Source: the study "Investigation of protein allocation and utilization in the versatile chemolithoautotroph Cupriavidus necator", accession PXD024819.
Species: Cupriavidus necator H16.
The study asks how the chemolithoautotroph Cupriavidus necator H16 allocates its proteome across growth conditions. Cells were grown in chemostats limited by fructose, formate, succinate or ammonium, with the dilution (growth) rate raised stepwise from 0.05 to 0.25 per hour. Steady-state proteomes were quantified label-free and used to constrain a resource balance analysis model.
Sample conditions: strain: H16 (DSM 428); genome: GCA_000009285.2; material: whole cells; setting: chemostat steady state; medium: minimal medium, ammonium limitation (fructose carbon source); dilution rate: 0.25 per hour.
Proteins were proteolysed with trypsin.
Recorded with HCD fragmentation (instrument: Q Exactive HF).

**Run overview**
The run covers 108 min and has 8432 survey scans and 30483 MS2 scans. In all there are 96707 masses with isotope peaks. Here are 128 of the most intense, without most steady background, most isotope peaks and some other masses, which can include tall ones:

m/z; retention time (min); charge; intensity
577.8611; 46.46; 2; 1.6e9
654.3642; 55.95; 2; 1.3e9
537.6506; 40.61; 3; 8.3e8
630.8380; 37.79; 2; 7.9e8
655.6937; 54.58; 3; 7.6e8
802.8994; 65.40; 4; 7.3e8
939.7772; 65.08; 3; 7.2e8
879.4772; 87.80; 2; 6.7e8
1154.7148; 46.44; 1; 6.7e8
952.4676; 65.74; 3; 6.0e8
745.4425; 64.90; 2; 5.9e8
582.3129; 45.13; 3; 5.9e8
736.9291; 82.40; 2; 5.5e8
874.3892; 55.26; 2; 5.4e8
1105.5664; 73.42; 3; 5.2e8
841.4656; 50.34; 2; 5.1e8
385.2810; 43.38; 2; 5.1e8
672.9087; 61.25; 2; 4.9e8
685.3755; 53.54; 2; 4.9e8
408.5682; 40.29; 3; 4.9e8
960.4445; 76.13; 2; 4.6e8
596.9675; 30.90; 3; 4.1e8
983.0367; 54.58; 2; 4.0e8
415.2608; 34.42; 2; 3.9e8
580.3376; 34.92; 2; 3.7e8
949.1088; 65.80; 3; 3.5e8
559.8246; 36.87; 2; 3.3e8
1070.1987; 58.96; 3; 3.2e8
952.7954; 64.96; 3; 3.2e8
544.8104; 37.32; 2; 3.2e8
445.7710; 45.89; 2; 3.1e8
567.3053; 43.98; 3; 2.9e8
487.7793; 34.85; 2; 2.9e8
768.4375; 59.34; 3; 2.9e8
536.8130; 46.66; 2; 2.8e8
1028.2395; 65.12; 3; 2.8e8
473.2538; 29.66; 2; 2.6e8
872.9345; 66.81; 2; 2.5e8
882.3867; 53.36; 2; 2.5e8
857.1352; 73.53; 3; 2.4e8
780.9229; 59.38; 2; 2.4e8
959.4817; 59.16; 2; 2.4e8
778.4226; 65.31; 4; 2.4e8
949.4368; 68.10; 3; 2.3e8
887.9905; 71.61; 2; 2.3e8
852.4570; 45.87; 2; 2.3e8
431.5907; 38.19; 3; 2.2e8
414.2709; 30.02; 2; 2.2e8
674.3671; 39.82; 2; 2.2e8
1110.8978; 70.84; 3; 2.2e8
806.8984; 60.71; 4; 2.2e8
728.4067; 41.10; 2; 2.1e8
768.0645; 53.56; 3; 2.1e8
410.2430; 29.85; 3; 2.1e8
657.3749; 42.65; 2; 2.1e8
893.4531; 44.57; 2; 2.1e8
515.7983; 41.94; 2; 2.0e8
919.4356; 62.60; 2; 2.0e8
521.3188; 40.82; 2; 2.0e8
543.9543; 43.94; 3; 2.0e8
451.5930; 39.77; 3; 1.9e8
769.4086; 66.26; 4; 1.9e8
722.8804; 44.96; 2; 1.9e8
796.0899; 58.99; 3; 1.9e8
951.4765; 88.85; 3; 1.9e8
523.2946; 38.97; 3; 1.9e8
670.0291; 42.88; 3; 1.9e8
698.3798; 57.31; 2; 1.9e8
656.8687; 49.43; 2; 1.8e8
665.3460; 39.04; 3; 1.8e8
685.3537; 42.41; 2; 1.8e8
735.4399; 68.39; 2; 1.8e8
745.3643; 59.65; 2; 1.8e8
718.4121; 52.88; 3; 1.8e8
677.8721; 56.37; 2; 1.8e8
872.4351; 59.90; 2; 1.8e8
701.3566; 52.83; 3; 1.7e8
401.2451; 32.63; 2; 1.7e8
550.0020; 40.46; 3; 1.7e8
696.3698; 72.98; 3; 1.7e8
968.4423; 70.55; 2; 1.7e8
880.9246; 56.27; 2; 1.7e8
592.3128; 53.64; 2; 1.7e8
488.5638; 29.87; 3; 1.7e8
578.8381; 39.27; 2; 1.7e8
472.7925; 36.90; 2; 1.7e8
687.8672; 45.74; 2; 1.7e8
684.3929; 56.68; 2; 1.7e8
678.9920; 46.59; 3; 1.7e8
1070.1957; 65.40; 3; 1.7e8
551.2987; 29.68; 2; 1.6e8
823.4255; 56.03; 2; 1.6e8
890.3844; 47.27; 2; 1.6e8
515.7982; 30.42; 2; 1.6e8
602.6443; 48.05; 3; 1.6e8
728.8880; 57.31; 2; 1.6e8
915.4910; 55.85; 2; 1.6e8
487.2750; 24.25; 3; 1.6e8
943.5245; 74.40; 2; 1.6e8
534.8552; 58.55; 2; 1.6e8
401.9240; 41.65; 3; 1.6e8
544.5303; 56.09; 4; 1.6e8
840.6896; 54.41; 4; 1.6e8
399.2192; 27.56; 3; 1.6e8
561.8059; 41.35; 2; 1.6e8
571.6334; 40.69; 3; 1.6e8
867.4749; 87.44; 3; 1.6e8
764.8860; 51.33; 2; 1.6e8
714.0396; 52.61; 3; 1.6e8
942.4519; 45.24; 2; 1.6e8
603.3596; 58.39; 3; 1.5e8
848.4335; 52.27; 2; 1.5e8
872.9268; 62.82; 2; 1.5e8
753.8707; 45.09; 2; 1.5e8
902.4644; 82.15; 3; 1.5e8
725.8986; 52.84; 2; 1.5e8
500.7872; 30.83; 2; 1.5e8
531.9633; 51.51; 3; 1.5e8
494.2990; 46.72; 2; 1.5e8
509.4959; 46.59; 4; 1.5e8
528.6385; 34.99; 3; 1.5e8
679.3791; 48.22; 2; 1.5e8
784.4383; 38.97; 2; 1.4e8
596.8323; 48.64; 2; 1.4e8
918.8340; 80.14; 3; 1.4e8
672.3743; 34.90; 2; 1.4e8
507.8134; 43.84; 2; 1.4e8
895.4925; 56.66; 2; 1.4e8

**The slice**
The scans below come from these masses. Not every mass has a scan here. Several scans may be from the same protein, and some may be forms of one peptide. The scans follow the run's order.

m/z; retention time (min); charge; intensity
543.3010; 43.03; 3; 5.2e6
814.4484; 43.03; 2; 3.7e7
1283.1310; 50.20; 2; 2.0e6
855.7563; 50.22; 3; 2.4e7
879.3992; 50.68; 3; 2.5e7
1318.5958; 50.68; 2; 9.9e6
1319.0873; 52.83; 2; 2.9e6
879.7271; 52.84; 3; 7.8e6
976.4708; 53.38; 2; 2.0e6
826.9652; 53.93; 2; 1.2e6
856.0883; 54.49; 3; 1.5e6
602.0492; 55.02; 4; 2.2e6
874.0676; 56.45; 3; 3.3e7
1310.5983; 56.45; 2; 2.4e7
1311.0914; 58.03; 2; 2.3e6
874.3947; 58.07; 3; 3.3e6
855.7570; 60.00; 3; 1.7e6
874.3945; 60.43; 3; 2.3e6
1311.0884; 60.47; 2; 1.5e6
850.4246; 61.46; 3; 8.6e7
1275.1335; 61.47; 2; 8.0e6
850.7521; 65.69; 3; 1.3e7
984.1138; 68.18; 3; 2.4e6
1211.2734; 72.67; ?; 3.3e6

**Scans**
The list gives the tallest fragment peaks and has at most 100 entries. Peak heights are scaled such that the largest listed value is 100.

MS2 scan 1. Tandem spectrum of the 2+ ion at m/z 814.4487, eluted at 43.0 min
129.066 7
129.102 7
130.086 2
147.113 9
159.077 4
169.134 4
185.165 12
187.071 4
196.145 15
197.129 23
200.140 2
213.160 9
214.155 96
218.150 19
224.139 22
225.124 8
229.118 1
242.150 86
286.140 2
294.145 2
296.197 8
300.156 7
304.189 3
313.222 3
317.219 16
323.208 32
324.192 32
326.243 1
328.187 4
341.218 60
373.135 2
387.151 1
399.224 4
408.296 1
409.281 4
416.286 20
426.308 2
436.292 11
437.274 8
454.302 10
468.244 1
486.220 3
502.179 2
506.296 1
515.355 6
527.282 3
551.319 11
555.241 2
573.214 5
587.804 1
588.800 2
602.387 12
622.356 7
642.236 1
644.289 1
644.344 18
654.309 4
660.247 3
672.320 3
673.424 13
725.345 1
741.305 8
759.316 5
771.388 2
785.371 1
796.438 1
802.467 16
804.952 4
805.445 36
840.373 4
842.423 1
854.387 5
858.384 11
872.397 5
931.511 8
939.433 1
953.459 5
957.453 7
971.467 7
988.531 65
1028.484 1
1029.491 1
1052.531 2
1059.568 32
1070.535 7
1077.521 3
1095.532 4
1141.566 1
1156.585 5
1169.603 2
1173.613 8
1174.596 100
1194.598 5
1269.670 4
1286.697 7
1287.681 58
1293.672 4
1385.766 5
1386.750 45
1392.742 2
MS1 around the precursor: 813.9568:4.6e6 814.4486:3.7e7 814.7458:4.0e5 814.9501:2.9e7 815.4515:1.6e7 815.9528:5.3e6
ID: QIVLN(+0.98)AGEEASVVVAK
How sure: 99%
Protein: Chaperonin GroEL (groEL, Q0KDR7)
Explained peaks:
129.066 int(AG)
129.102 y1-H2O
130.086 y1-NH3
147.113 y1
159.077 int(AS)
185.165 int(IV-CO)
187.071 int(N(+0.98)A)
200.140 y2-H2O
213.160 int(IV)
214.155 a2
218.150 y2
224.139 b2-H2O
225.124 b2-NH3
229.118 int(LN(+0.98))
242.150 b2
300.156 int(LN(+0.98)A)
313.222 a3
317.219 y3
323.208 b3-H2O
324.192 b3-NH3
326.243 int(IVL)
328.187 int(VLN(+0.98))
341.218 b3
373.135 int(N(+0.98)AGE)
387.151 int(AGEE)
399.224 int(VLN(+0.98)A)
416.286 y4
426.308 a4
436.292 b4-H2O
437.274 b4-NH3
454.302 b4
515.355 y5
551.319 b5-H2O
587.804 y12++
602.387 y6
622.356 b6-H2O
644.344 y13++
673.424 y7
802.467 y8
805.445 precursor-H2O++
931.511 y9
988.531 y10
1059.568 y11
1095.532 b11-H2O
1156.585 y12-H2O
1174.596 y12
1194.598 b12-H2O
1269.670 y13-H2O
1287.681 y13
1293.672 b13-H2O
1386.750 y14
1392.742 b14-H2O

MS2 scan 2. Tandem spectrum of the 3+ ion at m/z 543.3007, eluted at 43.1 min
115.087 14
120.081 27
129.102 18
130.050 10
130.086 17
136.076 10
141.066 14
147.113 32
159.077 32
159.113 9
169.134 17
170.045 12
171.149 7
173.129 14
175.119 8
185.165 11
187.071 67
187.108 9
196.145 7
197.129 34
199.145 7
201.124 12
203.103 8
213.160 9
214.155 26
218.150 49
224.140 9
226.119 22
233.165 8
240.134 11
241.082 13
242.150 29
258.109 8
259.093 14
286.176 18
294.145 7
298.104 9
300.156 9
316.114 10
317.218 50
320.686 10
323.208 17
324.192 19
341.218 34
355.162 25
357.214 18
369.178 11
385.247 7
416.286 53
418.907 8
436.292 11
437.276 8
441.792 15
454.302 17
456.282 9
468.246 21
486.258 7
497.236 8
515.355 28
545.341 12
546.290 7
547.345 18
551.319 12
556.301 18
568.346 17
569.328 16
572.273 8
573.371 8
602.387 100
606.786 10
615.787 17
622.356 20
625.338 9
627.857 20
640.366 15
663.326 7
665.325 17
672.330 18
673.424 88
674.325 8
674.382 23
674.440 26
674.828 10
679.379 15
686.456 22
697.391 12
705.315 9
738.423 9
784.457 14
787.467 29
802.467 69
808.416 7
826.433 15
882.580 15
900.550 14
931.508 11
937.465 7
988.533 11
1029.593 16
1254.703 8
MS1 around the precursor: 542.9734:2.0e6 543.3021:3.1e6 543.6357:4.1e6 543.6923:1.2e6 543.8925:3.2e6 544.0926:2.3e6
The same neutral mass as scan 1, at another charge and at about the same time. Recurring here: that scan's y3, y4, y5, y6, y7, y8, y9 and y10.
ID: QIVLN(+0.98)AGEEASVVVAK
How sure: 95%
Protein: Chaperonin GroEL (groEL, Q0KDR7)
Explained peaks:
129.102 y1-H2O
130.086 y1-NH3
141.066 int(AS-H2O)
147.113 y1
159.077 int(AS)
159.113 y3++
171.149 int(VV-CO)
185.165 int(IV-CO)
187.071 int(N(+0.98)A)
187.108 int(SV)
199.145 int(VV)
201.124 y2-NH3
213.160 int(IV)
214.155 a2
218.150 y2
224.140 b2-H2O
241.082 int(EE-H2O)
242.150 b2
258.109 int(AGE)
259.093 int(EE)
286.176 int(SVV)
298.104 int(GEE-H2O)
300.156 int(LN(+0.98)A)
316.114 int(GEE)
317.218 y3
323.208 b3-H2O
324.192 b3-NH3
341.218 b3
357.214 int(ASVV)
385.247 int(SVVV)
416.286 y4
436.292 b4-H2O
437.276 b4-NH3
454.302 b4
486.258 y10-NH3++
515.355 y5
551.319 b5-H2O
569.328 b5
602.387 y6
622.356 b6-H2O
640.366 b6
673.424 y7
679.379 b7-H2O
697.391 b7
784.457 y8-H2O
802.467 y8
808.416 b8-H2O
826.433 b8
931.508 y9
937.465 b9-H2O
988.533 y10

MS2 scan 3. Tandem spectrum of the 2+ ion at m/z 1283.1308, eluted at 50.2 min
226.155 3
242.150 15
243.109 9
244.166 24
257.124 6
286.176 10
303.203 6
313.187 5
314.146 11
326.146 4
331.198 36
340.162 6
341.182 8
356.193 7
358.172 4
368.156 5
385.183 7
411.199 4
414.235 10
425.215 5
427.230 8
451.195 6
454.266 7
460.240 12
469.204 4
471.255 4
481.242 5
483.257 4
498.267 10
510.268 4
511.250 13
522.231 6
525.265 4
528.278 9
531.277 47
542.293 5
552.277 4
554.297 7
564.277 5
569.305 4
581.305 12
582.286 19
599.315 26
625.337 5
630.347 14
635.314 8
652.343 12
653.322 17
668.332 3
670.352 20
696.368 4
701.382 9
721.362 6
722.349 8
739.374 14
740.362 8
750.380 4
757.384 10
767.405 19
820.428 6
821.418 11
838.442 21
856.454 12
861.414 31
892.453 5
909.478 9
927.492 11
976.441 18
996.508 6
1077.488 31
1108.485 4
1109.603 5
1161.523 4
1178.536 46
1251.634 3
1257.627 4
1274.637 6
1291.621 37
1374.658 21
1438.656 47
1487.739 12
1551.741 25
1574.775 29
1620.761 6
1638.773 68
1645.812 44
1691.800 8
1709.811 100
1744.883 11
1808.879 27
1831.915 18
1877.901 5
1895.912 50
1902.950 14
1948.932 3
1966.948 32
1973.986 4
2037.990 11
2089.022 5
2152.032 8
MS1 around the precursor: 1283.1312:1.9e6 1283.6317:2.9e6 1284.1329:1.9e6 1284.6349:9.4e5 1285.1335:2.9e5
ID: TALQNAASVASLM(+15.99)LTTDC(+57.02)AVAESPK
How sure: 99%
Protein: Chaperonin GroEL (groEL, Q0KDR7)
Explained peaks:
226.155 y2-H2O
242.150 int(LQ)
243.109 int(QN)
244.166 y2
257.124 int(NAA)
286.176 b3
313.187 y3-H2O
314.146 int(QNA)
331.198 y3
356.193 int(LQN)
385.183 int(QNAA)
414.235 b4
427.230 int(ALQN)
460.240 y4
510.268 b5-H2O
511.250 b5-NH3
528.278 b5
531.277 y5
581.305 b6-H2O
582.286 b6-NH3
599.315 b6
630.347 y6
652.343 b7-H2O
653.322 b7-NH3
670.352 b7
701.382 y7
739.374 b8-H2O
740.362 b8-NH3
757.384 b8
838.442 b9-H2O
856.454 b9
861.414 y8
909.478 b10-H2O
927.492 b10
976.441 y9
996.508 b11-H2O
1077.488 y10
1109.603 b12-H2O
1178.536 y11
1274.637 b13
1291.621 y12
1374.658 y13-CH4SO
1438.656 y13
1487.739 y14-CH4SO
1551.741 y14
1574.775 y15-CH4SO
1620.761 y15-H2O
1638.773 y15
1645.812 y16-CH4SO
1691.800 y16-H2O
1709.811 y16
1744.883 y17-CH4SO
1808.879 y17
1831.915 y18-CH4SO
1877.901 y18-H2O
1895.912 y18
1902.950 y19-CH4SO
1948.932 y19-H2O
1966.948 y19
1973.986 y20-CH4SO
2037.990 y20
2152.032 y21

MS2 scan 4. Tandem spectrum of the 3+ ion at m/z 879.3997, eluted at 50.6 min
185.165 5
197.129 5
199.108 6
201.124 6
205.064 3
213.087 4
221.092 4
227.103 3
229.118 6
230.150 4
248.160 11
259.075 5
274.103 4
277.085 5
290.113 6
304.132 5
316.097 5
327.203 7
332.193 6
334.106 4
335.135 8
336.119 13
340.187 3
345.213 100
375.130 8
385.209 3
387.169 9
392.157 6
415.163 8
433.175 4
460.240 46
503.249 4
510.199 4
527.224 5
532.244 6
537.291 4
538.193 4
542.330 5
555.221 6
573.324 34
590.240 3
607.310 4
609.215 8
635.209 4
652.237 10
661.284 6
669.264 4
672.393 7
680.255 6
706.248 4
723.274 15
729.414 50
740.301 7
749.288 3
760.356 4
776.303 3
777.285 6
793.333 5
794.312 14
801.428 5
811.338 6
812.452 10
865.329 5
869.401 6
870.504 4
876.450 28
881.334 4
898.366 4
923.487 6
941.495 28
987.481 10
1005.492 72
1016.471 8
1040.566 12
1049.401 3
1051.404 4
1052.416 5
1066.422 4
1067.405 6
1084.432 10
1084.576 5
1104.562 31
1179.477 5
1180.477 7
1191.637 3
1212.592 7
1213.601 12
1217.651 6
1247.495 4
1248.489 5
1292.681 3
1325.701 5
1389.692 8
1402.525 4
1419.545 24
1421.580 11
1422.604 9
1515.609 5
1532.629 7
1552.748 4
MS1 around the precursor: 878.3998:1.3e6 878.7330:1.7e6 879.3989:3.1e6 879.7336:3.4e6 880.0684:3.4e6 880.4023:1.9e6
ID: GNYGYNAASGEYGDLVEM(+15.99)GVLDPTK
How sure: 98%
Protein: Chaperonin GroEL (groEL, Q0KDR7)
Explained peaks:
199.108 int(PT)
201.124 int(DL-CO)
205.064 int(M(+15.99)G)
213.087 int(DP)
221.092 int(YG)
229.118 int(DL)
230.150 y2-H2O
248.160 y2
259.075 int(EM(+15.99)-H2O)
274.103 int(SGE)
277.085 int(EM(+15.99))
304.132 int(M(+15.99)GV)
316.097 int(EM(+15.99)G-H2O)
327.203 y3-H2O
334.106 int(EM(+15.99)G)
335.135 b3
336.119 int(YGD)
345.213 y3
375.130 b4-NH3
385.209 int(GDLV)
392.157 b4
433.175 int(VEM(+15.99)G)
460.240 y4
503.249 y9++
527.224 a5
538.193 b5-NH3
555.221 b5
573.324 y5
652.237 b6-NH3
669.264 b6
672.393 y6
723.274 b7-NH3
729.414 y7
740.301 b7
793.333 b8-H2O
794.312 b8-NH3
811.338 b8
812.452 y8-CH4SO
876.450 y8
881.334 b9-NH3
898.366 b9
941.495 y9-CH4SO
987.481 y9-H2O
1005.492 y9
1040.566 y10-CH4SO
1066.422 b11-H2O
1067.405 b11-NH3
1084.432 b11
1104.562 y10
1217.651 y11
1247.495 b12
1248.489 b12 isotope
1325.701 y13-CH4SO
1389.692 y13
1402.525 b14-NH3
1419.545 b14
1515.609 b15-NH3
1532.629 b15
1552.748 y14

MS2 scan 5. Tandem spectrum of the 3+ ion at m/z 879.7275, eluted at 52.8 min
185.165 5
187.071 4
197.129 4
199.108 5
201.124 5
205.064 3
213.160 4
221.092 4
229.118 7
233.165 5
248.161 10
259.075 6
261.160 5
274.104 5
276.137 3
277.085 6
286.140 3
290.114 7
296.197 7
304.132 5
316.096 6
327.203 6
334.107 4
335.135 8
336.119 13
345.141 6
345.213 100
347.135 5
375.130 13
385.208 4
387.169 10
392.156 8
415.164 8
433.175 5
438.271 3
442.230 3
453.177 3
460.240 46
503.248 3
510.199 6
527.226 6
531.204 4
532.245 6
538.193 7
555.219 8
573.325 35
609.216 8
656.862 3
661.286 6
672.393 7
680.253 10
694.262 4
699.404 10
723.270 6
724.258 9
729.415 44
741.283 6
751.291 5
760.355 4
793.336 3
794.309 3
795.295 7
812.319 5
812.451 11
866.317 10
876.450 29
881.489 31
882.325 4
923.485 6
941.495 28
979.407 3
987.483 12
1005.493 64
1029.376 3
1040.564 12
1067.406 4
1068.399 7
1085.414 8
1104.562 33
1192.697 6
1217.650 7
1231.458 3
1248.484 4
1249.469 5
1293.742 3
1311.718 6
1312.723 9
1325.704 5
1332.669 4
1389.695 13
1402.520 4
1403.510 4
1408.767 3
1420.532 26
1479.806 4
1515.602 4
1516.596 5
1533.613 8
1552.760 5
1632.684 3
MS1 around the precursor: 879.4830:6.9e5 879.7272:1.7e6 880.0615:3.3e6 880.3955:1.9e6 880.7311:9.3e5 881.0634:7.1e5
Relative to scan 4, this peptide measures about 0.98 Da heavier. Shared peaks include that scan's y7, y8, y9, y9++, y10, y11, y13 and y14. Moved by the same mass: that scan's b7 to 741.283, b8 to 812.319, b11 to 1085.414, b12 to 1248.484, b14 to 1420.532.
ID: GNYGYN(+0.98)AASGEYGDLVEM(+15.99)GVLDPTK
How sure: 85%
Next best: GN(+0.98)YGYNAASGEYGDLVEM(+15.99)GVLDPTK [10%]
These differ only in where the modification sits.
Protein: Chaperonin GroEL (groEL, Q0KDR7)
Explained peaks under the best match:
185.165 int(LV-CO)
187.071 int(N(+0.98)A)
199.108 int(PT)
201.124 int(DL-CO)
205.064 int(M(+15.99)G)
213.160 int(LV)
221.092 int(YG)
229.118 int(DL)
248.161 y2
259.075 int(EM(+15.99)-H2O)
274.104 int(SGE)
277.085 int(EM(+15.99))
286.140 int(GDL)
304.132 int(M(+15.99)GV)
316.096 int(EM(+15.99)G-H2O)
327.203 y3-H2O
334.107 int(EM(+15.99)G)
335.135 b3
336.119 int(GYN(+0.98))
345.141 int(N(+0.98)AAS)
345.213 y3
375.130 b4-NH3
385.208 int(GDLV)
392.156 b4
433.175 int(VEM(+15.99)G)
442.230 y4-H2O
460.240 y4
503.248 y9++
527.226 a5
538.193 b5-NH3
555.219 b5
573.325 y5
672.393 y6
723.270 b7-H2O
724.258 b7-NH3
729.415 y7
741.283 b7
794.309 b8-H2O
795.295 b8-NH3
812.319 b8
812.451 y8-CH4SO
876.450 y8
882.325 b9-NH3
941.495 y9-CH4SO
987.483 y9-H2O
1005.493 y9
1040.564 y10-CH4SO
1067.406 b11-H2O
1068.399 b11-NH3
1085.414 b11
1104.562 y10
1217.650 y11
1231.458 b12-NH3
1248.484 b12
1325.704 y13-CH4SO
1332.669 y12
1389.695 y13
1402.520 b14-H2O
1403.510 b14-NH3
1420.532 b14
1515.602 b15-H2O
1516.596 b15-NH3
1533.613 b15
1552.760 y14
1632.684 b16

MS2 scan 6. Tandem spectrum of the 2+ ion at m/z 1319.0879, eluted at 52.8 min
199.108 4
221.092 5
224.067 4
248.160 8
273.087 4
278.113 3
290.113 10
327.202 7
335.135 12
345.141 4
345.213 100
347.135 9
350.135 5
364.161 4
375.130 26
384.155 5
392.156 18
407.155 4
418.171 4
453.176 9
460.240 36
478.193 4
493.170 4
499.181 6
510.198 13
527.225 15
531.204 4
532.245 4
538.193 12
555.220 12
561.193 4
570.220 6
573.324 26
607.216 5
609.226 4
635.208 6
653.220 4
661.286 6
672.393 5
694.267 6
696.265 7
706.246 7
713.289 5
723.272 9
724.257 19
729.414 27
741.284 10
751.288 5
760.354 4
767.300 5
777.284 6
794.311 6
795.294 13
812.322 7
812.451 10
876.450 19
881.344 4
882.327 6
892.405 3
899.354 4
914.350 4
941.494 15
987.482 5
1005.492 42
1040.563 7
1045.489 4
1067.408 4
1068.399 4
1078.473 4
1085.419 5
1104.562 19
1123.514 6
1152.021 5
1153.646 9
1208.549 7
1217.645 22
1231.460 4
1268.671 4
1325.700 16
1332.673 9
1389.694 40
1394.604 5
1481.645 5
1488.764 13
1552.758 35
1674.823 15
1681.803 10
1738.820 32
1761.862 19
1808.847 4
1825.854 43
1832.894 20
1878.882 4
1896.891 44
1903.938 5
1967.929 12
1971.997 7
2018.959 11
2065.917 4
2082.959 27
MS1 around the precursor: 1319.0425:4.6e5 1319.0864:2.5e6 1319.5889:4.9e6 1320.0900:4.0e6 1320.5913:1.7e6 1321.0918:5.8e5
The same neutral mass as scan 5, in a different charge state and at about the same time. Recurring here: that scan's y7, y8, y9, y10, y11, y12, y13 and y14.
ID: GNYGYN(+0.98)AASGEYGDLVEM(+15.99)GVLDPTK
How sure: 98%
Protein: Chaperonin GroEL (groEL, Q0KDR7)
Explained peaks:
199.108 int(PT)
221.092 int(YG)
248.160 y2
278.113 int(NY)
327.202 y3-H2O
335.135 b3
345.141 int(N(+0.98)AAS)
345.213 y3
350.135 int(YN(+0.98)A)
364.161 a4
375.130 b4-NH3
384.155 int(YGY)
392.156 b4
407.155 int(GYN(+0.98)A)
460.240 y4
499.181 int(YGYN(+0.98))
527.225 a5
538.193 b5-NH3
555.220 b5
573.324 y5
653.220 b6-NH3
672.393 y6
713.289 a7
723.272 b7-H2O
724.257 b7-NH3
729.414 y7
741.284 b7
794.311 b8-H2O
795.294 b8-NH3
812.322 b8
812.451 y8-CH4SO
876.450 y8
881.344 b9-H2O
882.327 b9-NH3
899.354 b9
941.494 y9-CH4SO
987.482 y9-H2O
1005.492 y9
1040.563 y10-CH4SO
1067.408 b11-H2O
1068.399 b11-NH3
1085.419 b11
1104.562 y10
1123.514 y21++
1152.021 y22++
1153.646 y11-CH4SO
1217.645 y11
1231.460 b12-NH3
1268.671 y12-CH4SO
1325.700 y13-CH4SO
1332.673 y12
1389.694 y13
1488.764 y14-CH4SO
1552.758 y14
1674.823 y16-CH4SO
1681.803 y15
1738.820 y16
1761.862 y17-CH4SO
1825.854 y17
1832.894 y18-CH4SO
1878.882 y18-H2O
1896.891 y18
1903.938 y19-CH4SO
1967.929 y19
2018.959 y20-CH4SO
2065.917 y20-NH3
2082.959 y20

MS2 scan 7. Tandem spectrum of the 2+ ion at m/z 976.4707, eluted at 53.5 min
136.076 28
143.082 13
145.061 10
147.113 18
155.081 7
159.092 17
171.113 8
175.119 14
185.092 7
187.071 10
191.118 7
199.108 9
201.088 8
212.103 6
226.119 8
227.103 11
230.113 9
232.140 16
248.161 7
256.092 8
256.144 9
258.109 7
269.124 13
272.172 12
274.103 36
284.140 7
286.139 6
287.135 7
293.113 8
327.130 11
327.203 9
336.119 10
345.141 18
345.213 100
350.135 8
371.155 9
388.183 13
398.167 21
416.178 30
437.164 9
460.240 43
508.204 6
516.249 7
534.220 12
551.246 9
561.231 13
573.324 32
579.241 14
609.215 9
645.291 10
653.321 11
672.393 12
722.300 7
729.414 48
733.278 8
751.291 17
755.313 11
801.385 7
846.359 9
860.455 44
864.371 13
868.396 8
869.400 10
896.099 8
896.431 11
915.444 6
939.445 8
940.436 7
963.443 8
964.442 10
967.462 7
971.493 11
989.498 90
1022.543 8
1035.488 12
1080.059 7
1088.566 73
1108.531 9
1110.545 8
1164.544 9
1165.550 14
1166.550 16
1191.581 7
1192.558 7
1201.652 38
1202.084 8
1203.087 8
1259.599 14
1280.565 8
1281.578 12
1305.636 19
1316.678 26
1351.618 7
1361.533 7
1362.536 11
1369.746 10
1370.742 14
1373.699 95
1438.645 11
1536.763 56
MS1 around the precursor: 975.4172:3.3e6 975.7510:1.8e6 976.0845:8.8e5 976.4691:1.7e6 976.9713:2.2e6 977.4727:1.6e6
Relative to scan 4, this peptide measures about 684.25 Da lighter. Recurring here: that scan's y2, y3, y4, y5, y6 and y7.
ID: AASGEYGDLVEMGVLDPTK
How sure: 99%
Protein: Chaperonin GroEL (groEL, Q0KDR7)
Explained peaks:
136.076 immonium Y
143.082 b2
145.061 int(SG)
147.113 y1
171.113 int(PT-CO)
187.071 int(GE)
199.108 int(PT)
212.103 b3-H2O
230.113 b3
248.161 y2
256.092 int(SGE-H2O)
269.124 b4-H2O
274.103 int(SGE)
286.139 int(GDL)
287.135 b4
293.113 int(EY)
327.203 y3-H2O
336.119 int(YGD)
345.141 int(ASGE)
345.213 y3
350.135 int(GEY)
388.183 a5
398.167 b5-H2O
416.178 b5
437.164 int(SGEY)
460.240 y4
551.246 a6
561.231 b6-H2O
573.324 y5
579.241 b6
672.393 y6
729.414 y7
733.278 b8-H2O
751.291 b8
846.359 b9-H2O
860.455 y8
864.371 b9
896.431 y17-H2O++
963.443 b10
964.442 b10 isotope
967.462 precursor-H2O++
971.493 y9-H2O
989.498 y9
1088.566 y10
1201.652 y11
1316.678 y12
1373.699 y13
1536.763 y14

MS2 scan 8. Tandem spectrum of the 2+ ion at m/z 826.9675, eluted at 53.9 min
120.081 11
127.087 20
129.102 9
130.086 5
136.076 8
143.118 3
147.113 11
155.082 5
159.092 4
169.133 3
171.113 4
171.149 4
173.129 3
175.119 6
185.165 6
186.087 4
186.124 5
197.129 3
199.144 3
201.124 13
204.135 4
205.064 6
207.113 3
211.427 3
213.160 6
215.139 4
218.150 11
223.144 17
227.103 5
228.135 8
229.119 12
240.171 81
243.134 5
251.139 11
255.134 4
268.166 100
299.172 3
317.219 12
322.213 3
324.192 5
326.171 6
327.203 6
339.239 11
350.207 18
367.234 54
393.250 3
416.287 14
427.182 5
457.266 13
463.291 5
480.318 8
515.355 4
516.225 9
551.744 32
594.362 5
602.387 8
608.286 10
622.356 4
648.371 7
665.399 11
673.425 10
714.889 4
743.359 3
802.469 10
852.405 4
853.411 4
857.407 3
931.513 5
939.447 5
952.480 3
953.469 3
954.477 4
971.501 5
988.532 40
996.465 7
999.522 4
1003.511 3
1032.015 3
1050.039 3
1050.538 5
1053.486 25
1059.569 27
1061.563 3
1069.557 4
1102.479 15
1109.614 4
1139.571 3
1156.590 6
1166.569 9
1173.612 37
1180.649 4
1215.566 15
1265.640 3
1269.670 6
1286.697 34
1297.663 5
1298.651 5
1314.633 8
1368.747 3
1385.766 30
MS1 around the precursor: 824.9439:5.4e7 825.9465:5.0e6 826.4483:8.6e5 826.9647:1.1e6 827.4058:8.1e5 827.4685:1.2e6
Against scan 1, this peptide measures about 25.04 Da heavier. Recurring here: scan 1's y4, y5, y6, y7, y8, y9, y10 and y11.
ID: (+26.02)-QIVLNAGEEASVVVAK
How sure: 90%
Protein: Chaperonin GroEL (groEL, Q0KDR7)
Explained peaks:
127.087 a1
129.102 y1-H2O
130.086 y1-NH3
143.118 int(VA-CO)
147.113 y1
155.082 b1
171.113 int(VA)
171.149 int(VV-CO)
185.165 int(IV-CO)
186.087 int(NA)
199.144 int(VV)
201.124 y2-NH3
213.160 int(IV)
218.150 y2
228.135 int(LN)
240.171 a2
251.139 b2-NH3
268.166 b2
299.172 int(LNA)
317.219 y3
327.203 int(VLN)
339.239 a3
350.207 b3-NH3
367.234 b3
416.287 y4
463.291 b4-NH3
480.318 b4
515.355 y5
594.362 b5
602.387 y6
648.371 b6-NH3
665.399 b6
673.425 y7
802.469 y8
931.513 y9
971.501 y10-NH3
988.532 y10
1059.569 y11
1156.590 y12-NH3
1173.612 y12
1269.670 y13-NH3
1286.697 y13
1368.747 y14-NH3
1385.766 y14

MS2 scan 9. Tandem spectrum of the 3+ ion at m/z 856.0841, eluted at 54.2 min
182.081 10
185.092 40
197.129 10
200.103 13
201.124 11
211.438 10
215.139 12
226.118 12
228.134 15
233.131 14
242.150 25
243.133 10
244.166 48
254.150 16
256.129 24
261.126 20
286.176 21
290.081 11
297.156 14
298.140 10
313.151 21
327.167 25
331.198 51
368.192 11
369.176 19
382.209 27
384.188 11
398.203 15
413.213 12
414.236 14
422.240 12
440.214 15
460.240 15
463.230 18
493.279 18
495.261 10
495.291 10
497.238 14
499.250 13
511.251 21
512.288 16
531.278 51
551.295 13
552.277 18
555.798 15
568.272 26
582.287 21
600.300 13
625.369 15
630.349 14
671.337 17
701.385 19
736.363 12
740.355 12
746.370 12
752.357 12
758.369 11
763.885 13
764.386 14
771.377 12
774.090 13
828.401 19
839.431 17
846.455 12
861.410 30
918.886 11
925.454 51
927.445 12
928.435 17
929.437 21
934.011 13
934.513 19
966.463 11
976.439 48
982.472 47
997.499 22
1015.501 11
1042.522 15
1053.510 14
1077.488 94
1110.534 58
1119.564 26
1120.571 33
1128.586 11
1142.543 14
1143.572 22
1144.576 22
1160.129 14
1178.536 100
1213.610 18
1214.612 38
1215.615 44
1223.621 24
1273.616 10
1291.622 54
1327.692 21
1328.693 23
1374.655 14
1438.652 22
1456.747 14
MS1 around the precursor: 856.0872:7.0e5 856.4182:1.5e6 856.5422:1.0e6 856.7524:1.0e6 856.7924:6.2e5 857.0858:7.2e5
Against scan 3, the neutral mass is about 0.98 Da heavier. Shared peaks include scan 3's y6, y7, y8, y9, y10, y11, y12 and y13. Moved by the same mass: that scan's b6 to 600.300, b7 to 671.337, b8 to 758.369.
ID: TALQN(+0.98)AASVASLM(+15.99)LTTDC(+57.02)AVAESPK
How sure: 95%
Protein: Chaperonin GroEL (groEL, Q0KDR7)
Explained peaks:
242.150 int(AVA)
244.166 y2
286.176 b3
331.198 y3
414.236 b4
460.240 y4
511.251 b5-H2O
531.278 y5
582.287 b6-H2O
600.300 b6
630.349 y6
671.337 b7
701.385 y7
740.355 b8-H2O
758.369 b8
839.431 b9-H2O
861.410 y8
976.439 y9
997.499 b11-H2O
1015.501 b11
1077.488 y10
1128.586 b12
1178.536 y11
1273.616 y12-H2O
1291.622 y12
1374.655 y13-CH4SO
1438.652 y13

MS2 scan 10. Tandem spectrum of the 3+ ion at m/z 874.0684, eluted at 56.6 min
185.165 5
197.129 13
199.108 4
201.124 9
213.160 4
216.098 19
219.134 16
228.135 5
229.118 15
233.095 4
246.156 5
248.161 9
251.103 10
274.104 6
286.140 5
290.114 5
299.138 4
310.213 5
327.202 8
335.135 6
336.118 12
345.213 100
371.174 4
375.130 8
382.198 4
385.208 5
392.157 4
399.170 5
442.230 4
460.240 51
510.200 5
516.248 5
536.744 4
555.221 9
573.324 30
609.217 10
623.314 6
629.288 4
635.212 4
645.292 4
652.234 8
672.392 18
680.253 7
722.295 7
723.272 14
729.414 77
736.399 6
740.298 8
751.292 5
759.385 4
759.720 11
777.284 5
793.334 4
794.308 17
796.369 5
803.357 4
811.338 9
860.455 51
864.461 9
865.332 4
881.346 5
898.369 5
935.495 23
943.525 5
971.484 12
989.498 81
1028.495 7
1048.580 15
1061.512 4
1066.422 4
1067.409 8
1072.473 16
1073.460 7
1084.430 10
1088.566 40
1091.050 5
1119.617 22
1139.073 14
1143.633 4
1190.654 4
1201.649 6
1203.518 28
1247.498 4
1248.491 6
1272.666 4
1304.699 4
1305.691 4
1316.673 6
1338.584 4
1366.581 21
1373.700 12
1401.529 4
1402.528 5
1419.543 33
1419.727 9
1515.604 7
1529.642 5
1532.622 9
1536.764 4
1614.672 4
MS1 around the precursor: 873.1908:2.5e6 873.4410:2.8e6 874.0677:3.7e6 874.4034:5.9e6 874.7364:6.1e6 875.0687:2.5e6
Against scan 4, the neutral mass is about 15.99 Da lighter. The peaks in common include that scan's b14, b15, y2, y3, y4, y5, y6 and y7. Moved by the same mass: that scan's y8 to 860.455, y9 to 989.498, y10 to 1088.566, y11 to 1201.649, y13 to 1373.700.
ID: GNYGYNAASGEYGDLVEMGVLDPTK
How sure: 99%
Protein: Chaperonin GroEL (groEL, Q0KDR7)
Explained peaks:
185.165 int(LV-CO)
199.108 int(PT)
201.124 int(DL-CO)
213.160 int(LV)
216.098 int(ASG)
229.118 int(DL)
248.161 y2
274.104 int(SGE)
286.140 int(GDL)
327.202 y3-H2O
335.135 b3
336.118 int(YGD)
345.213 y3
375.130 b4-NH3
385.208 int(GDLV)
392.157 b4
442.230 y4-H2O
460.240 y4
555.221 b5
573.324 y5
652.234 b6-NH3
672.392 y6
722.295 b7-H2O
723.272 b7-NH3
729.414 y7
740.298 b7
793.334 b8-H2O
794.308 b8-NH3
811.338 b8
860.455 y8
881.346 b9-NH3
898.369 b9
971.484 y9-H2O
989.498 y9
1066.422 b11-H2O
1067.409 b11-NH3
1084.430 b11
1088.566 y10
1201.649 y11
1247.498 b12
1248.491 b12 isotope
1316.673 y12
1373.700 y13
1401.529 b14-H2O
1402.528 b14-NH3
1419.543 b14
1515.604 b15-NH3
1532.622 b15
1536.764 y14
1614.672 b16-NH3
Further peaks fit a co-eluting peptide: MTTHPVEFEMYYSL (2+, m/z 874.39): y2 219.134, b2 233.095, y3 382.198, b7 796.369, b9 1072.473, b10 1203.518, b11 1366.581, b12 1529.642

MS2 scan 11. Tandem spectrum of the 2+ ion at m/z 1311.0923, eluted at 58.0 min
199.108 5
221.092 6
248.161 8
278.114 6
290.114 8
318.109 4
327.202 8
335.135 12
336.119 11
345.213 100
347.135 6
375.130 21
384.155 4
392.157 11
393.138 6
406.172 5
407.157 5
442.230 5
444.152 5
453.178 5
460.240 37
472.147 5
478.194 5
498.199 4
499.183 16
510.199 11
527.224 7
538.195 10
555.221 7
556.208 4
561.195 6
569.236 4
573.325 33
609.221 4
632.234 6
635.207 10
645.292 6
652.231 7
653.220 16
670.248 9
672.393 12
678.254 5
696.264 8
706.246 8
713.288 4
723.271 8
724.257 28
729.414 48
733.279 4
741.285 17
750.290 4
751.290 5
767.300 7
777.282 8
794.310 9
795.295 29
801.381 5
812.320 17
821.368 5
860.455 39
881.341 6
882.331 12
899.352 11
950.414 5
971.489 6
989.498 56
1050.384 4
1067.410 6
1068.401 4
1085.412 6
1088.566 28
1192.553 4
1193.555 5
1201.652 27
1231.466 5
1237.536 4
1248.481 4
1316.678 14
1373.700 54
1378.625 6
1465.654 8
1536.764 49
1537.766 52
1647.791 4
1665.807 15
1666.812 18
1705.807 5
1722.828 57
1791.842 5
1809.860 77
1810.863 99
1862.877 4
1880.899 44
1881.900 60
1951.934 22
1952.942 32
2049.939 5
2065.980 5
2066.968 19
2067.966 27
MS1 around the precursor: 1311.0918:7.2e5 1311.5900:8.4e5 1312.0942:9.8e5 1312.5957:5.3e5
Compared with scan 10, the neutral mass is about 0.99 Da heavier. Recurring here: that scan's y7, y8, y9, y10, y11, y12, y13 and y14. Moved by the same mass: that scan's b3 to 336.119, b4 to 393.138, b5 to 556.208, b7 to 741.285, b8 to 812.320.
ID: GN(+0.98)YGYNAASGEYGDLVEMGVLDPTK
How sure: 55%
Next best: GNYGYN(+0.98)AASGEYGDLVEMGVLDPTK [40%]
These differ only in where the modification sits.
Protein: Chaperonin GroEL (groEL, Q0KDR7)
Explained peaks under the best match:
199.108 int(PT)
221.092 int(YG)
248.161 y2
278.114 int(YN)
318.109 b3-H2O
327.202 y3-H2O
335.135 int(GYN)
336.119 b3
345.213 y3
375.130 b4-H2O
384.155 int(YGY)
393.138 b4
406.172 int(GYNA)
407.157 int(GEYG)
442.230 y4-H2O
460.240 y4
498.199 int(YGYN)
499.183 int(N(+0.98)YGY)
538.195 b5-H2O
556.208 b5
573.325 y5
652.231 b6-H2O
653.220 b6-NH3
670.248 b6
672.393 y6
713.288 a7
723.271 b7-H2O
724.257 b7-NH3
729.414 y7
741.285 b7
794.310 b8-H2O
795.295 b8-NH3
812.320 b8
860.455 y8
881.341 b9-H2O
882.331 b9-NH3
899.352 b9
971.489 y9-H2O
989.498 y9
1067.410 b11-H2O
1068.401 b11-NH3
1085.412 b11
1088.566 y10
1201.652 y11
1248.481 b12
1316.678 y12
1373.700 y13
1536.764 y14
1537.766 y14 isotope
1647.791 y15-H2O
1665.807 y15
1666.812 y15 isotope
1705.807 y16-NH3
1722.828 y16
1791.842 y17-H2O
1809.860 y17
1810.863 y17 isotope
1862.877 y18-H2O
1880.899 y18
1881.900 y18 isotope
1951.934 y19
1952.942 y19 isotope
2065.980 y20

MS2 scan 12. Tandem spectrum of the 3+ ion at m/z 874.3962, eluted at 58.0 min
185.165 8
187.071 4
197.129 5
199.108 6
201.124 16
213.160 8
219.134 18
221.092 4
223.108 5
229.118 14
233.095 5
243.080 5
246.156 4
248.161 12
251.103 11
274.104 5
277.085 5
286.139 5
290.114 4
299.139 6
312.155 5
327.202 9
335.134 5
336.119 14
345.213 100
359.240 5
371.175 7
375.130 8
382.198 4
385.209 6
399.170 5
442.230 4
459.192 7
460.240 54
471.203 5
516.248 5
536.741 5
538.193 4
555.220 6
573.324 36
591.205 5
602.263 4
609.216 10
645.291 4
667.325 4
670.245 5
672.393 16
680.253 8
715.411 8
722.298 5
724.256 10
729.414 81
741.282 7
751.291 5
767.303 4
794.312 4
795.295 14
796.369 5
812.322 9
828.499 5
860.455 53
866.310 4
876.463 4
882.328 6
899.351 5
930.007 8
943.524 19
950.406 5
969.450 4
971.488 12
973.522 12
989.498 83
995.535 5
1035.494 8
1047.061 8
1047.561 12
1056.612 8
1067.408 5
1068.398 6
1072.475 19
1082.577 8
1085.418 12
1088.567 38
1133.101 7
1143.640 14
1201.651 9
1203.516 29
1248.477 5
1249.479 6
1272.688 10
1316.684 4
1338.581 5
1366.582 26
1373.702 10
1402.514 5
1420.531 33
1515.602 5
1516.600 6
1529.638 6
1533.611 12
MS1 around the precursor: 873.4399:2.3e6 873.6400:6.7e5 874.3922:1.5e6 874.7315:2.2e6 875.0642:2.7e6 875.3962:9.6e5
Relative to scan 10, this peptide measures about 0.98 Da heavier. The peaks in common include scan 10's y6, y7, y8, y9, y10, y11, y12 and y13. Shifted by that mass: scan 10's b3 to 336.119, b7 to 741.282, b8 to 812.322, b9 to 899.351, b11 to 1085.418.
ID: GN(+0.98)YGYNAASGEYGDLVEMGVLDPTK
How sure: 65%
Next best: GNYGYN(+0.98)AASGEYGDLVEMGVLDPTK [30%]
These differ only in where the modification sits.
Protein: Chaperonin GroEL (groEL, Q0KDR7)
Explained peaks under the best match:
185.165 int(LV-CO)
187.071 int(GE)
199.108 int(PT)
201.124 int(DL-CO)
213.160 int(LV)
221.092 int(YG)
229.118 int(DL)
248.161 y2
274.104 int(SGE)
286.139 int(GDL)
327.202 y3-H2O
335.134 int(GYN)
336.119 b3
345.213 y3
375.130 b4-H2O
385.209 int(GDLV)
442.230 y4-H2O
460.240 y4
538.193 b5-H2O
573.324 y5
670.245 b6
672.393 y6
724.256 b7-NH3
729.414 y7
741.282 b7
794.312 b8-H2O
795.295 b8-NH3
812.322 b8
860.455 y8
882.328 b9-NH3
899.351 b9
971.488 y9-H2O
989.498 y9
1067.408 b11-H2O
1068.398 b11-NH3
1085.418 b11
1088.567 y10
1201.651 y11
1248.477 b12
1249.479 b12 isotope
1316.684 y12
1373.702 y13
1402.514 b14-H2O
1420.531 b14
1515.602 b15-H2O
1516.600 b15-NH3
1533.611 b15

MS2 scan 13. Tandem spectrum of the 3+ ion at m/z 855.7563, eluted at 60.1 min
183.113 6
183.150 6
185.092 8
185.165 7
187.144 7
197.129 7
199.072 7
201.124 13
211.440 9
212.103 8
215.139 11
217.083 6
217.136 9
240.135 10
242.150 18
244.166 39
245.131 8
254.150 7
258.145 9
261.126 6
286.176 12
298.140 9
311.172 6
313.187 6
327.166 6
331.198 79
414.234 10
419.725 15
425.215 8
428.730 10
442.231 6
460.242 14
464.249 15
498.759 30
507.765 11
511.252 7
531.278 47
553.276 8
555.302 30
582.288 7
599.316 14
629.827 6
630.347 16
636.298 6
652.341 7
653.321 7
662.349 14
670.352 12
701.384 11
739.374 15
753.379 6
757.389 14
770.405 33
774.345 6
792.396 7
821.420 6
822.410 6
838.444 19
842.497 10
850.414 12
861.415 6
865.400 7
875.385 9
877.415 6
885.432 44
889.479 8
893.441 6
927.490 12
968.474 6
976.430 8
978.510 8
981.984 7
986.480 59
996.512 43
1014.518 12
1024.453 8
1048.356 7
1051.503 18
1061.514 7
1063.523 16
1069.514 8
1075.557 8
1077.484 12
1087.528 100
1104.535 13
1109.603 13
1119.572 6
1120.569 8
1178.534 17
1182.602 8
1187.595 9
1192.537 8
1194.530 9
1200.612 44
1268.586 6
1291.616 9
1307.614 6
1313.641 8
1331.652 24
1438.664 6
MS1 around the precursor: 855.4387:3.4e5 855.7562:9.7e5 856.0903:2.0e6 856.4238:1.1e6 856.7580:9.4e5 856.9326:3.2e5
Same neutral mass as scan 3, in a different charge state, but 10 min later. Shared peaks include scan 3's y5, y6, y7, y8, y10, y11, y12 and y13.
ID: TALQNAASVASLM(+15.99)LTTDC(+57.02)AVAESPK
How sure: 98%
Protein: Chaperonin GroEL (groEL, Q0KDR7)
Explained peaks:
240.135 int(ASV-H2O)
242.150 int(AVA)
244.166 y2
258.145 int(ASV)
286.176 b3
313.187 y3-H2O
331.198 y3
414.234 b4
442.231 y4-H2O
460.242 y4
511.252 b5-NH3
531.278 y5
582.288 b6-NH3
599.316 b6
630.347 y6
652.341 b7-H2O
653.321 b7-NH3
670.352 b7
701.384 y7
739.374 b8-H2O
757.389 b8
838.444 b9-H2O
861.415 y8
927.490 b10
996.512 b11-H2O
1014.518 b11
1077.484 y10
1109.603 b12-H2O
1178.534 y11
1291.616 y12
1438.664 y13

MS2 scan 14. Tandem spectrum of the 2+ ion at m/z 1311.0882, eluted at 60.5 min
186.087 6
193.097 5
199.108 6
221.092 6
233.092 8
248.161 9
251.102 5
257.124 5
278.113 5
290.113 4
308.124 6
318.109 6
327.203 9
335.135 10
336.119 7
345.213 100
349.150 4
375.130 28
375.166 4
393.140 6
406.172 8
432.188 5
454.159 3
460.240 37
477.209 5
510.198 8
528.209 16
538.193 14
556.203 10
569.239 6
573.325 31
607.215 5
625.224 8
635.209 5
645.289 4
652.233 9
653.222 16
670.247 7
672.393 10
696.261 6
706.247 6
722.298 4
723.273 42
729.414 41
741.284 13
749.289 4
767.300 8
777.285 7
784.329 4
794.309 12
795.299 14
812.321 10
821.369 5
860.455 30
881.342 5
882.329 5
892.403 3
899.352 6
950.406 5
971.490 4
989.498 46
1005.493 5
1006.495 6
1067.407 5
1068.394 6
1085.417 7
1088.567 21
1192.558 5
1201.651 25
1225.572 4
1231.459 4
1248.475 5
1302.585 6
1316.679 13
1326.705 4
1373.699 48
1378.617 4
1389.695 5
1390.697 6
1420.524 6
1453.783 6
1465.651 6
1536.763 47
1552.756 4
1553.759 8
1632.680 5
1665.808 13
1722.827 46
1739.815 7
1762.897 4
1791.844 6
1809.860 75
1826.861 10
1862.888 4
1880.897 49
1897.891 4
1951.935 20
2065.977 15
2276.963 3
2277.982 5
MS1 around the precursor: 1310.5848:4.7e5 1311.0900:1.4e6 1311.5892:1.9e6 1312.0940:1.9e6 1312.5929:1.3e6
Relative to scan 10, this peptide measures about 0.98 Da heavier. Shared peaks include scan 10's y7, y8, y9, y10, y11, y12, y13 and y14. Moved by the same mass: scan 10's b3 to 336.119, b4 to 393.140, b5 to 556.203, b7 to 741.284, b8 to 812.321.
ID: GN(+0.98)YGYNAASGEYGDLVEMGVLDPTK
How sure: 95%
Protein: Chaperonin GroEL (groEL, Q0KDR7)
Explained peaks:
186.087 int(NA)
193.097 int(YG-CO)
199.108 int(PT)
221.092 int(YG)
248.161 y2
257.124 int(NAA)
278.113 int(YN)
308.124 a3
318.109 b3-H2O
327.203 y3-H2O
335.135 int(GYN)
336.119 b3
345.213 y3
349.150 int(YNA)
375.130 b4-H2O
393.140 b4
406.172 int(GYNA)
460.240 y4
528.209 a5
538.193 b5-H2O
556.203 b5
573.325 y5
652.233 b6-H2O
653.222 b6-NH3
670.247 b6
672.393 y6
723.273 b7-H2O
729.414 y7
741.284 b7
784.329 a8
794.309 b8-H2O
795.299 b8-NH3
812.321 b8
860.455 y8
881.342 b9-H2O
882.329 b9-NH3
899.352 b9
971.490 y9-H2O
989.498 y9
1067.407 b11-H2O
1068.394 b11-NH3
1085.417 b11
1088.567 y10
1201.651 y11
1231.459 b12-NH3
1248.475 b12
1302.585 precursor-NH3++
1316.679 y12
1373.699 y13
1420.524 b14
1536.763 y14
1632.680 b16
1665.808 y15
1722.827 y16
1791.844 y17-H2O
1809.860 y17
1862.888 y18-H2O
1880.897 y18
1951.935 y19
2065.977 y20
2276.963 b22
2277.982 b22 isotope

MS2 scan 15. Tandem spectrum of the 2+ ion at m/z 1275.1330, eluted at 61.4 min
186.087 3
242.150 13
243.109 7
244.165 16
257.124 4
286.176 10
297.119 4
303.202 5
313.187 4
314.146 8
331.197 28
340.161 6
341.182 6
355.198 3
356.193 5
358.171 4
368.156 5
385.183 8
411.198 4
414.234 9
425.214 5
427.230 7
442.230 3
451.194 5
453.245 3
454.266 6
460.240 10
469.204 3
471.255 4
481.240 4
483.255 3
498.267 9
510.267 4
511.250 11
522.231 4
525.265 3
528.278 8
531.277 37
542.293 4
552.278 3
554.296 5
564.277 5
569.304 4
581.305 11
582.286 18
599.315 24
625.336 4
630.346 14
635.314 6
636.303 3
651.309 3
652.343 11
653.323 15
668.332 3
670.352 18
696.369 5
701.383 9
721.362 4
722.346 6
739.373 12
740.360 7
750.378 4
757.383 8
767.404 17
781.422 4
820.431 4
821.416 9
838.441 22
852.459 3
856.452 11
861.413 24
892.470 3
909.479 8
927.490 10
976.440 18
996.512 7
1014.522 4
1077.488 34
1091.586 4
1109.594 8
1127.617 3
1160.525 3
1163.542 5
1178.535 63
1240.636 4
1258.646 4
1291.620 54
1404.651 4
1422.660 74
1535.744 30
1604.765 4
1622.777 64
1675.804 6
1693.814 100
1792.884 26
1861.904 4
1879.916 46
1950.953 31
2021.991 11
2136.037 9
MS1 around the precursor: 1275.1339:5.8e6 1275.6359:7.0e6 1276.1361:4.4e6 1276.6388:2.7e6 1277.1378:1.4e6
Compared with scan 3, the neutral mass is about 16.00 Da lighter. Recurring here: scan 3's y5, y6, y7, y8, y9, y10, y11 and y12. Moved by the same mass: scan 3's b13 to 1258.646, y13 to 1422.660, y14 to 1535.744, y15 to 1622.777, y16 to 1693.814.
ID: TALQNAASVASLMLTTDC(+57.02)AVAESPK
How sure: 99%
Protein: Chaperonin GroEL (groEL, Q0KDR7)
Explained peaks:
186.087 int(NA)
242.150 int(LQ)
243.109 int(QN)
244.165 y2
257.124 int(NAA)
286.176 b3
313.187 y3-H2O
314.146 int(QNA)
331.197 y3
356.193 int(LQN)
385.183 int(QNAA)
414.234 b4
427.230 int(ALQN)
442.230 y4-H2O
460.240 y4
510.267 b5-H2O
511.250 b5-NH3
528.278 b5
531.277 y5
581.305 b6-H2O
582.286 b6-NH3
599.315 b6
630.346 y6
652.343 b7-H2O
653.323 b7-NH3
670.352 b7
701.383 y7
739.373 b8-H2O
740.360 b8-NH3
757.383 b8
838.441 b9-H2O
856.452 b9
861.413 y8
909.479 b10-H2O
927.490 b10
976.440 y9
996.512 b11-H2O
1014.522 b11
1077.488 y10
1109.594 b12-H2O
1160.525 y11-H2O
1178.535 y11
1240.636 b13-H2O
1258.646 b13
1291.620 y12
1404.651 y13-H2O
1422.660 y13
1535.744 y14
1604.765 y15-H2O
1622.777 y15
1675.804 y16-H2O
1693.814 y16
1792.884 y17
1861.904 y18-H2O
1879.916 y18
1950.953 y19
2021.991 y20
2136.037 y21

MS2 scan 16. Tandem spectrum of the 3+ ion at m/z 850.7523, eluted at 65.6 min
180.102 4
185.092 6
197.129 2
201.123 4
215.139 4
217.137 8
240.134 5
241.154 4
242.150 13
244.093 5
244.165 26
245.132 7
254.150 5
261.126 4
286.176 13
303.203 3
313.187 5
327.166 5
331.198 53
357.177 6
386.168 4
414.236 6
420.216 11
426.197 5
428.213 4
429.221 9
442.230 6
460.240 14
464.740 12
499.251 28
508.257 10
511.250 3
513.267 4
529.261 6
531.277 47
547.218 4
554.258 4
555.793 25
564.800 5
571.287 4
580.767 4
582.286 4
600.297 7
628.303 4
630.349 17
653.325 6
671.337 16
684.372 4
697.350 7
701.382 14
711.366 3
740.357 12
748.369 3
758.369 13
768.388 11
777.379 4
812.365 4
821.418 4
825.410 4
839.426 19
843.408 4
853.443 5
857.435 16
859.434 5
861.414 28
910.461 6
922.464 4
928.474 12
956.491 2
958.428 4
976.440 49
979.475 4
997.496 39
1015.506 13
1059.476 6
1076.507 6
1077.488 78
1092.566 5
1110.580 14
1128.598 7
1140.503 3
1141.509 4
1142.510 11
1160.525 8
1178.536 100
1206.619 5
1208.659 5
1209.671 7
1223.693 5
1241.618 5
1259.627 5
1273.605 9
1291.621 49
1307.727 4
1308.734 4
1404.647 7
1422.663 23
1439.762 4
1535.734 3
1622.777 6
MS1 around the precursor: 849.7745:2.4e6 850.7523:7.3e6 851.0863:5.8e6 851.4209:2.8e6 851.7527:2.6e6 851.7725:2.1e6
Against scan 15, the neutral mass is about 0.98 Da heavier. The peaks in common include scan 15's y8, y9, y10, y11, y12, y13, y14 and y15. Moved by the same mass: scan 15's b5 to 529.261, b6 to 600.297, b7 to 671.337, b8 to 758.369, b9 to 857.435.
ID: TALQN(+0.98)AASVASLMLTTDC(+57.02)AVAESPK
How sure: 98%
Protein: Chaperonin GroEL (groEL, Q0KDR7)
Explained peaks:
185.092 int(SP)
197.129 int(LT-H2O)
201.123 int(SL)
215.139 int(LT)
217.137 int(LM-CO)
242.150 int(LQ)
244.093 int(QN(+0.98))
244.165 y2
245.132 int(LM)
286.176 b3
313.187 y3-H2O
331.198 y3
357.177 int(LQN(+0.98))
386.168 int(QN(+0.98)AA)
414.236 b4
428.213 int(ALQN(+0.98))
442.230 y4-H2O
460.240 y4
511.250 b5-H2O
513.267 y5-H2O
529.261 b5
531.277 y5
580.767 y11-H2O++
582.286 b6-H2O
600.297 b6
630.349 y6
653.325 b7-H2O
671.337 b7
701.382 y7
740.357 b8-H2O
758.369 b8
839.426 b9-H2O
843.408 y8-H2O
857.435 b9
861.414 y8
910.461 b10-H2O
928.474 b10
958.428 y9-H2O
976.440 y9
997.496 b11-H2O
1015.506 b11
1059.476 y10-H2O
1077.488 y10
1110.580 b12-H2O
1128.598 b12
1160.525 y11-H2O
1178.536 y11
1241.618 b13-H2O
1259.627 b13
1273.605 y12-H2O
1291.621 y12
1404.647 y13-H2O
1422.663 y13
1535.734 y14
1622.777 y15

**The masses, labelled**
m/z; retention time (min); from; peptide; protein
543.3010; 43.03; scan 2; QIVLN(+0.98)AGEEASVVVAK; groEL
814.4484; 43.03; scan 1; QIVLN(+0.98)AGEEASVVVAK; groEL
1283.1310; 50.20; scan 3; TALQNAASVASLM(+15.99)LTTDC(+57.02)AVAESPK; groEL
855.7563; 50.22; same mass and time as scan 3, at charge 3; TALQNAASVASLM(+15.99)LTTDC(+57.02)AVAESPK; groEL
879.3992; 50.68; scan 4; GNYGYNAASGEYGDLVEM(+15.99)GVLDPTK; groEL
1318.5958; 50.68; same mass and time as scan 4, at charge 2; GNYGYNAASGEYGDLVEM(+15.99)GVLDPTK; groEL
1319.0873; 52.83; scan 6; GNYGYN(+0.98)AASGEYGDLVEM(+15.99)GVLDPTK; groEL
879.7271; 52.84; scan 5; GNYGYN(+0.98)AASGEYGDLVEM(+15.99)GVLDPTK (site uncertain); groEL
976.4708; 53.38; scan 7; AASGEYGDLVEMGVLDPTK; groEL
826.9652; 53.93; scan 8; (+26.02)-QIVLNAGEEASVVVAK; groEL
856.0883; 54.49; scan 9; TALQN(+0.98)AASVASLM(+15.99)LTTDC(+57.02)AVAESPK; groEL
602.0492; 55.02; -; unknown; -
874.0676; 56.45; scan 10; GNYGYNAASGEYGDLVEMGVLDPTK; groEL
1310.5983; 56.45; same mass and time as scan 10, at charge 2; GNYGYNAASGEYGDLVEMGVLDPTK; groEL
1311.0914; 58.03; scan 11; GN(+0.98)YGYNAASGEYGDLVEMGVLDPTK (site uncertain); groEL
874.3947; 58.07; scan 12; GN(+0.98)YGYNAASGEYGDLVEMGVLDPTK (site uncertain); groEL
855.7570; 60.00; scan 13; TALQNAASVASLM(+15.99)LTTDC(+57.02)AVAESPK; groEL
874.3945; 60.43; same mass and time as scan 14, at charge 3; GN(+0.98)YGYNAASGEYGDLVEMGVLDPTK; groEL
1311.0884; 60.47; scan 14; GN(+0.98)YGYNAASGEYGDLVEMGVLDPTK; groEL
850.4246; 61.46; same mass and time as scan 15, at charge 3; TALQNAASVASLMLTTDC(+57.02)AVAESPK; groEL
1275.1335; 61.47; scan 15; TALQNAASVASLMLTTDC(+57.02)AVAESPK; groEL
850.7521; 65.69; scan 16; TALQN(+0.98)AASVASLMLTTDC(+57.02)AVAESPK; groEL
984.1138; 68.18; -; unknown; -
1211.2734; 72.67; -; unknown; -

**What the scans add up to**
- Scans 1, 2, 3, 4, 5, 6, 7, 8, 9, 10, 11, 12, 13, 14, 15 and 16: 4 peptides of Chaperonin GroEL (groEL, Q0KDR7). These scans cover residues 453-468, 474-498 and 502-526 of its 547 residues.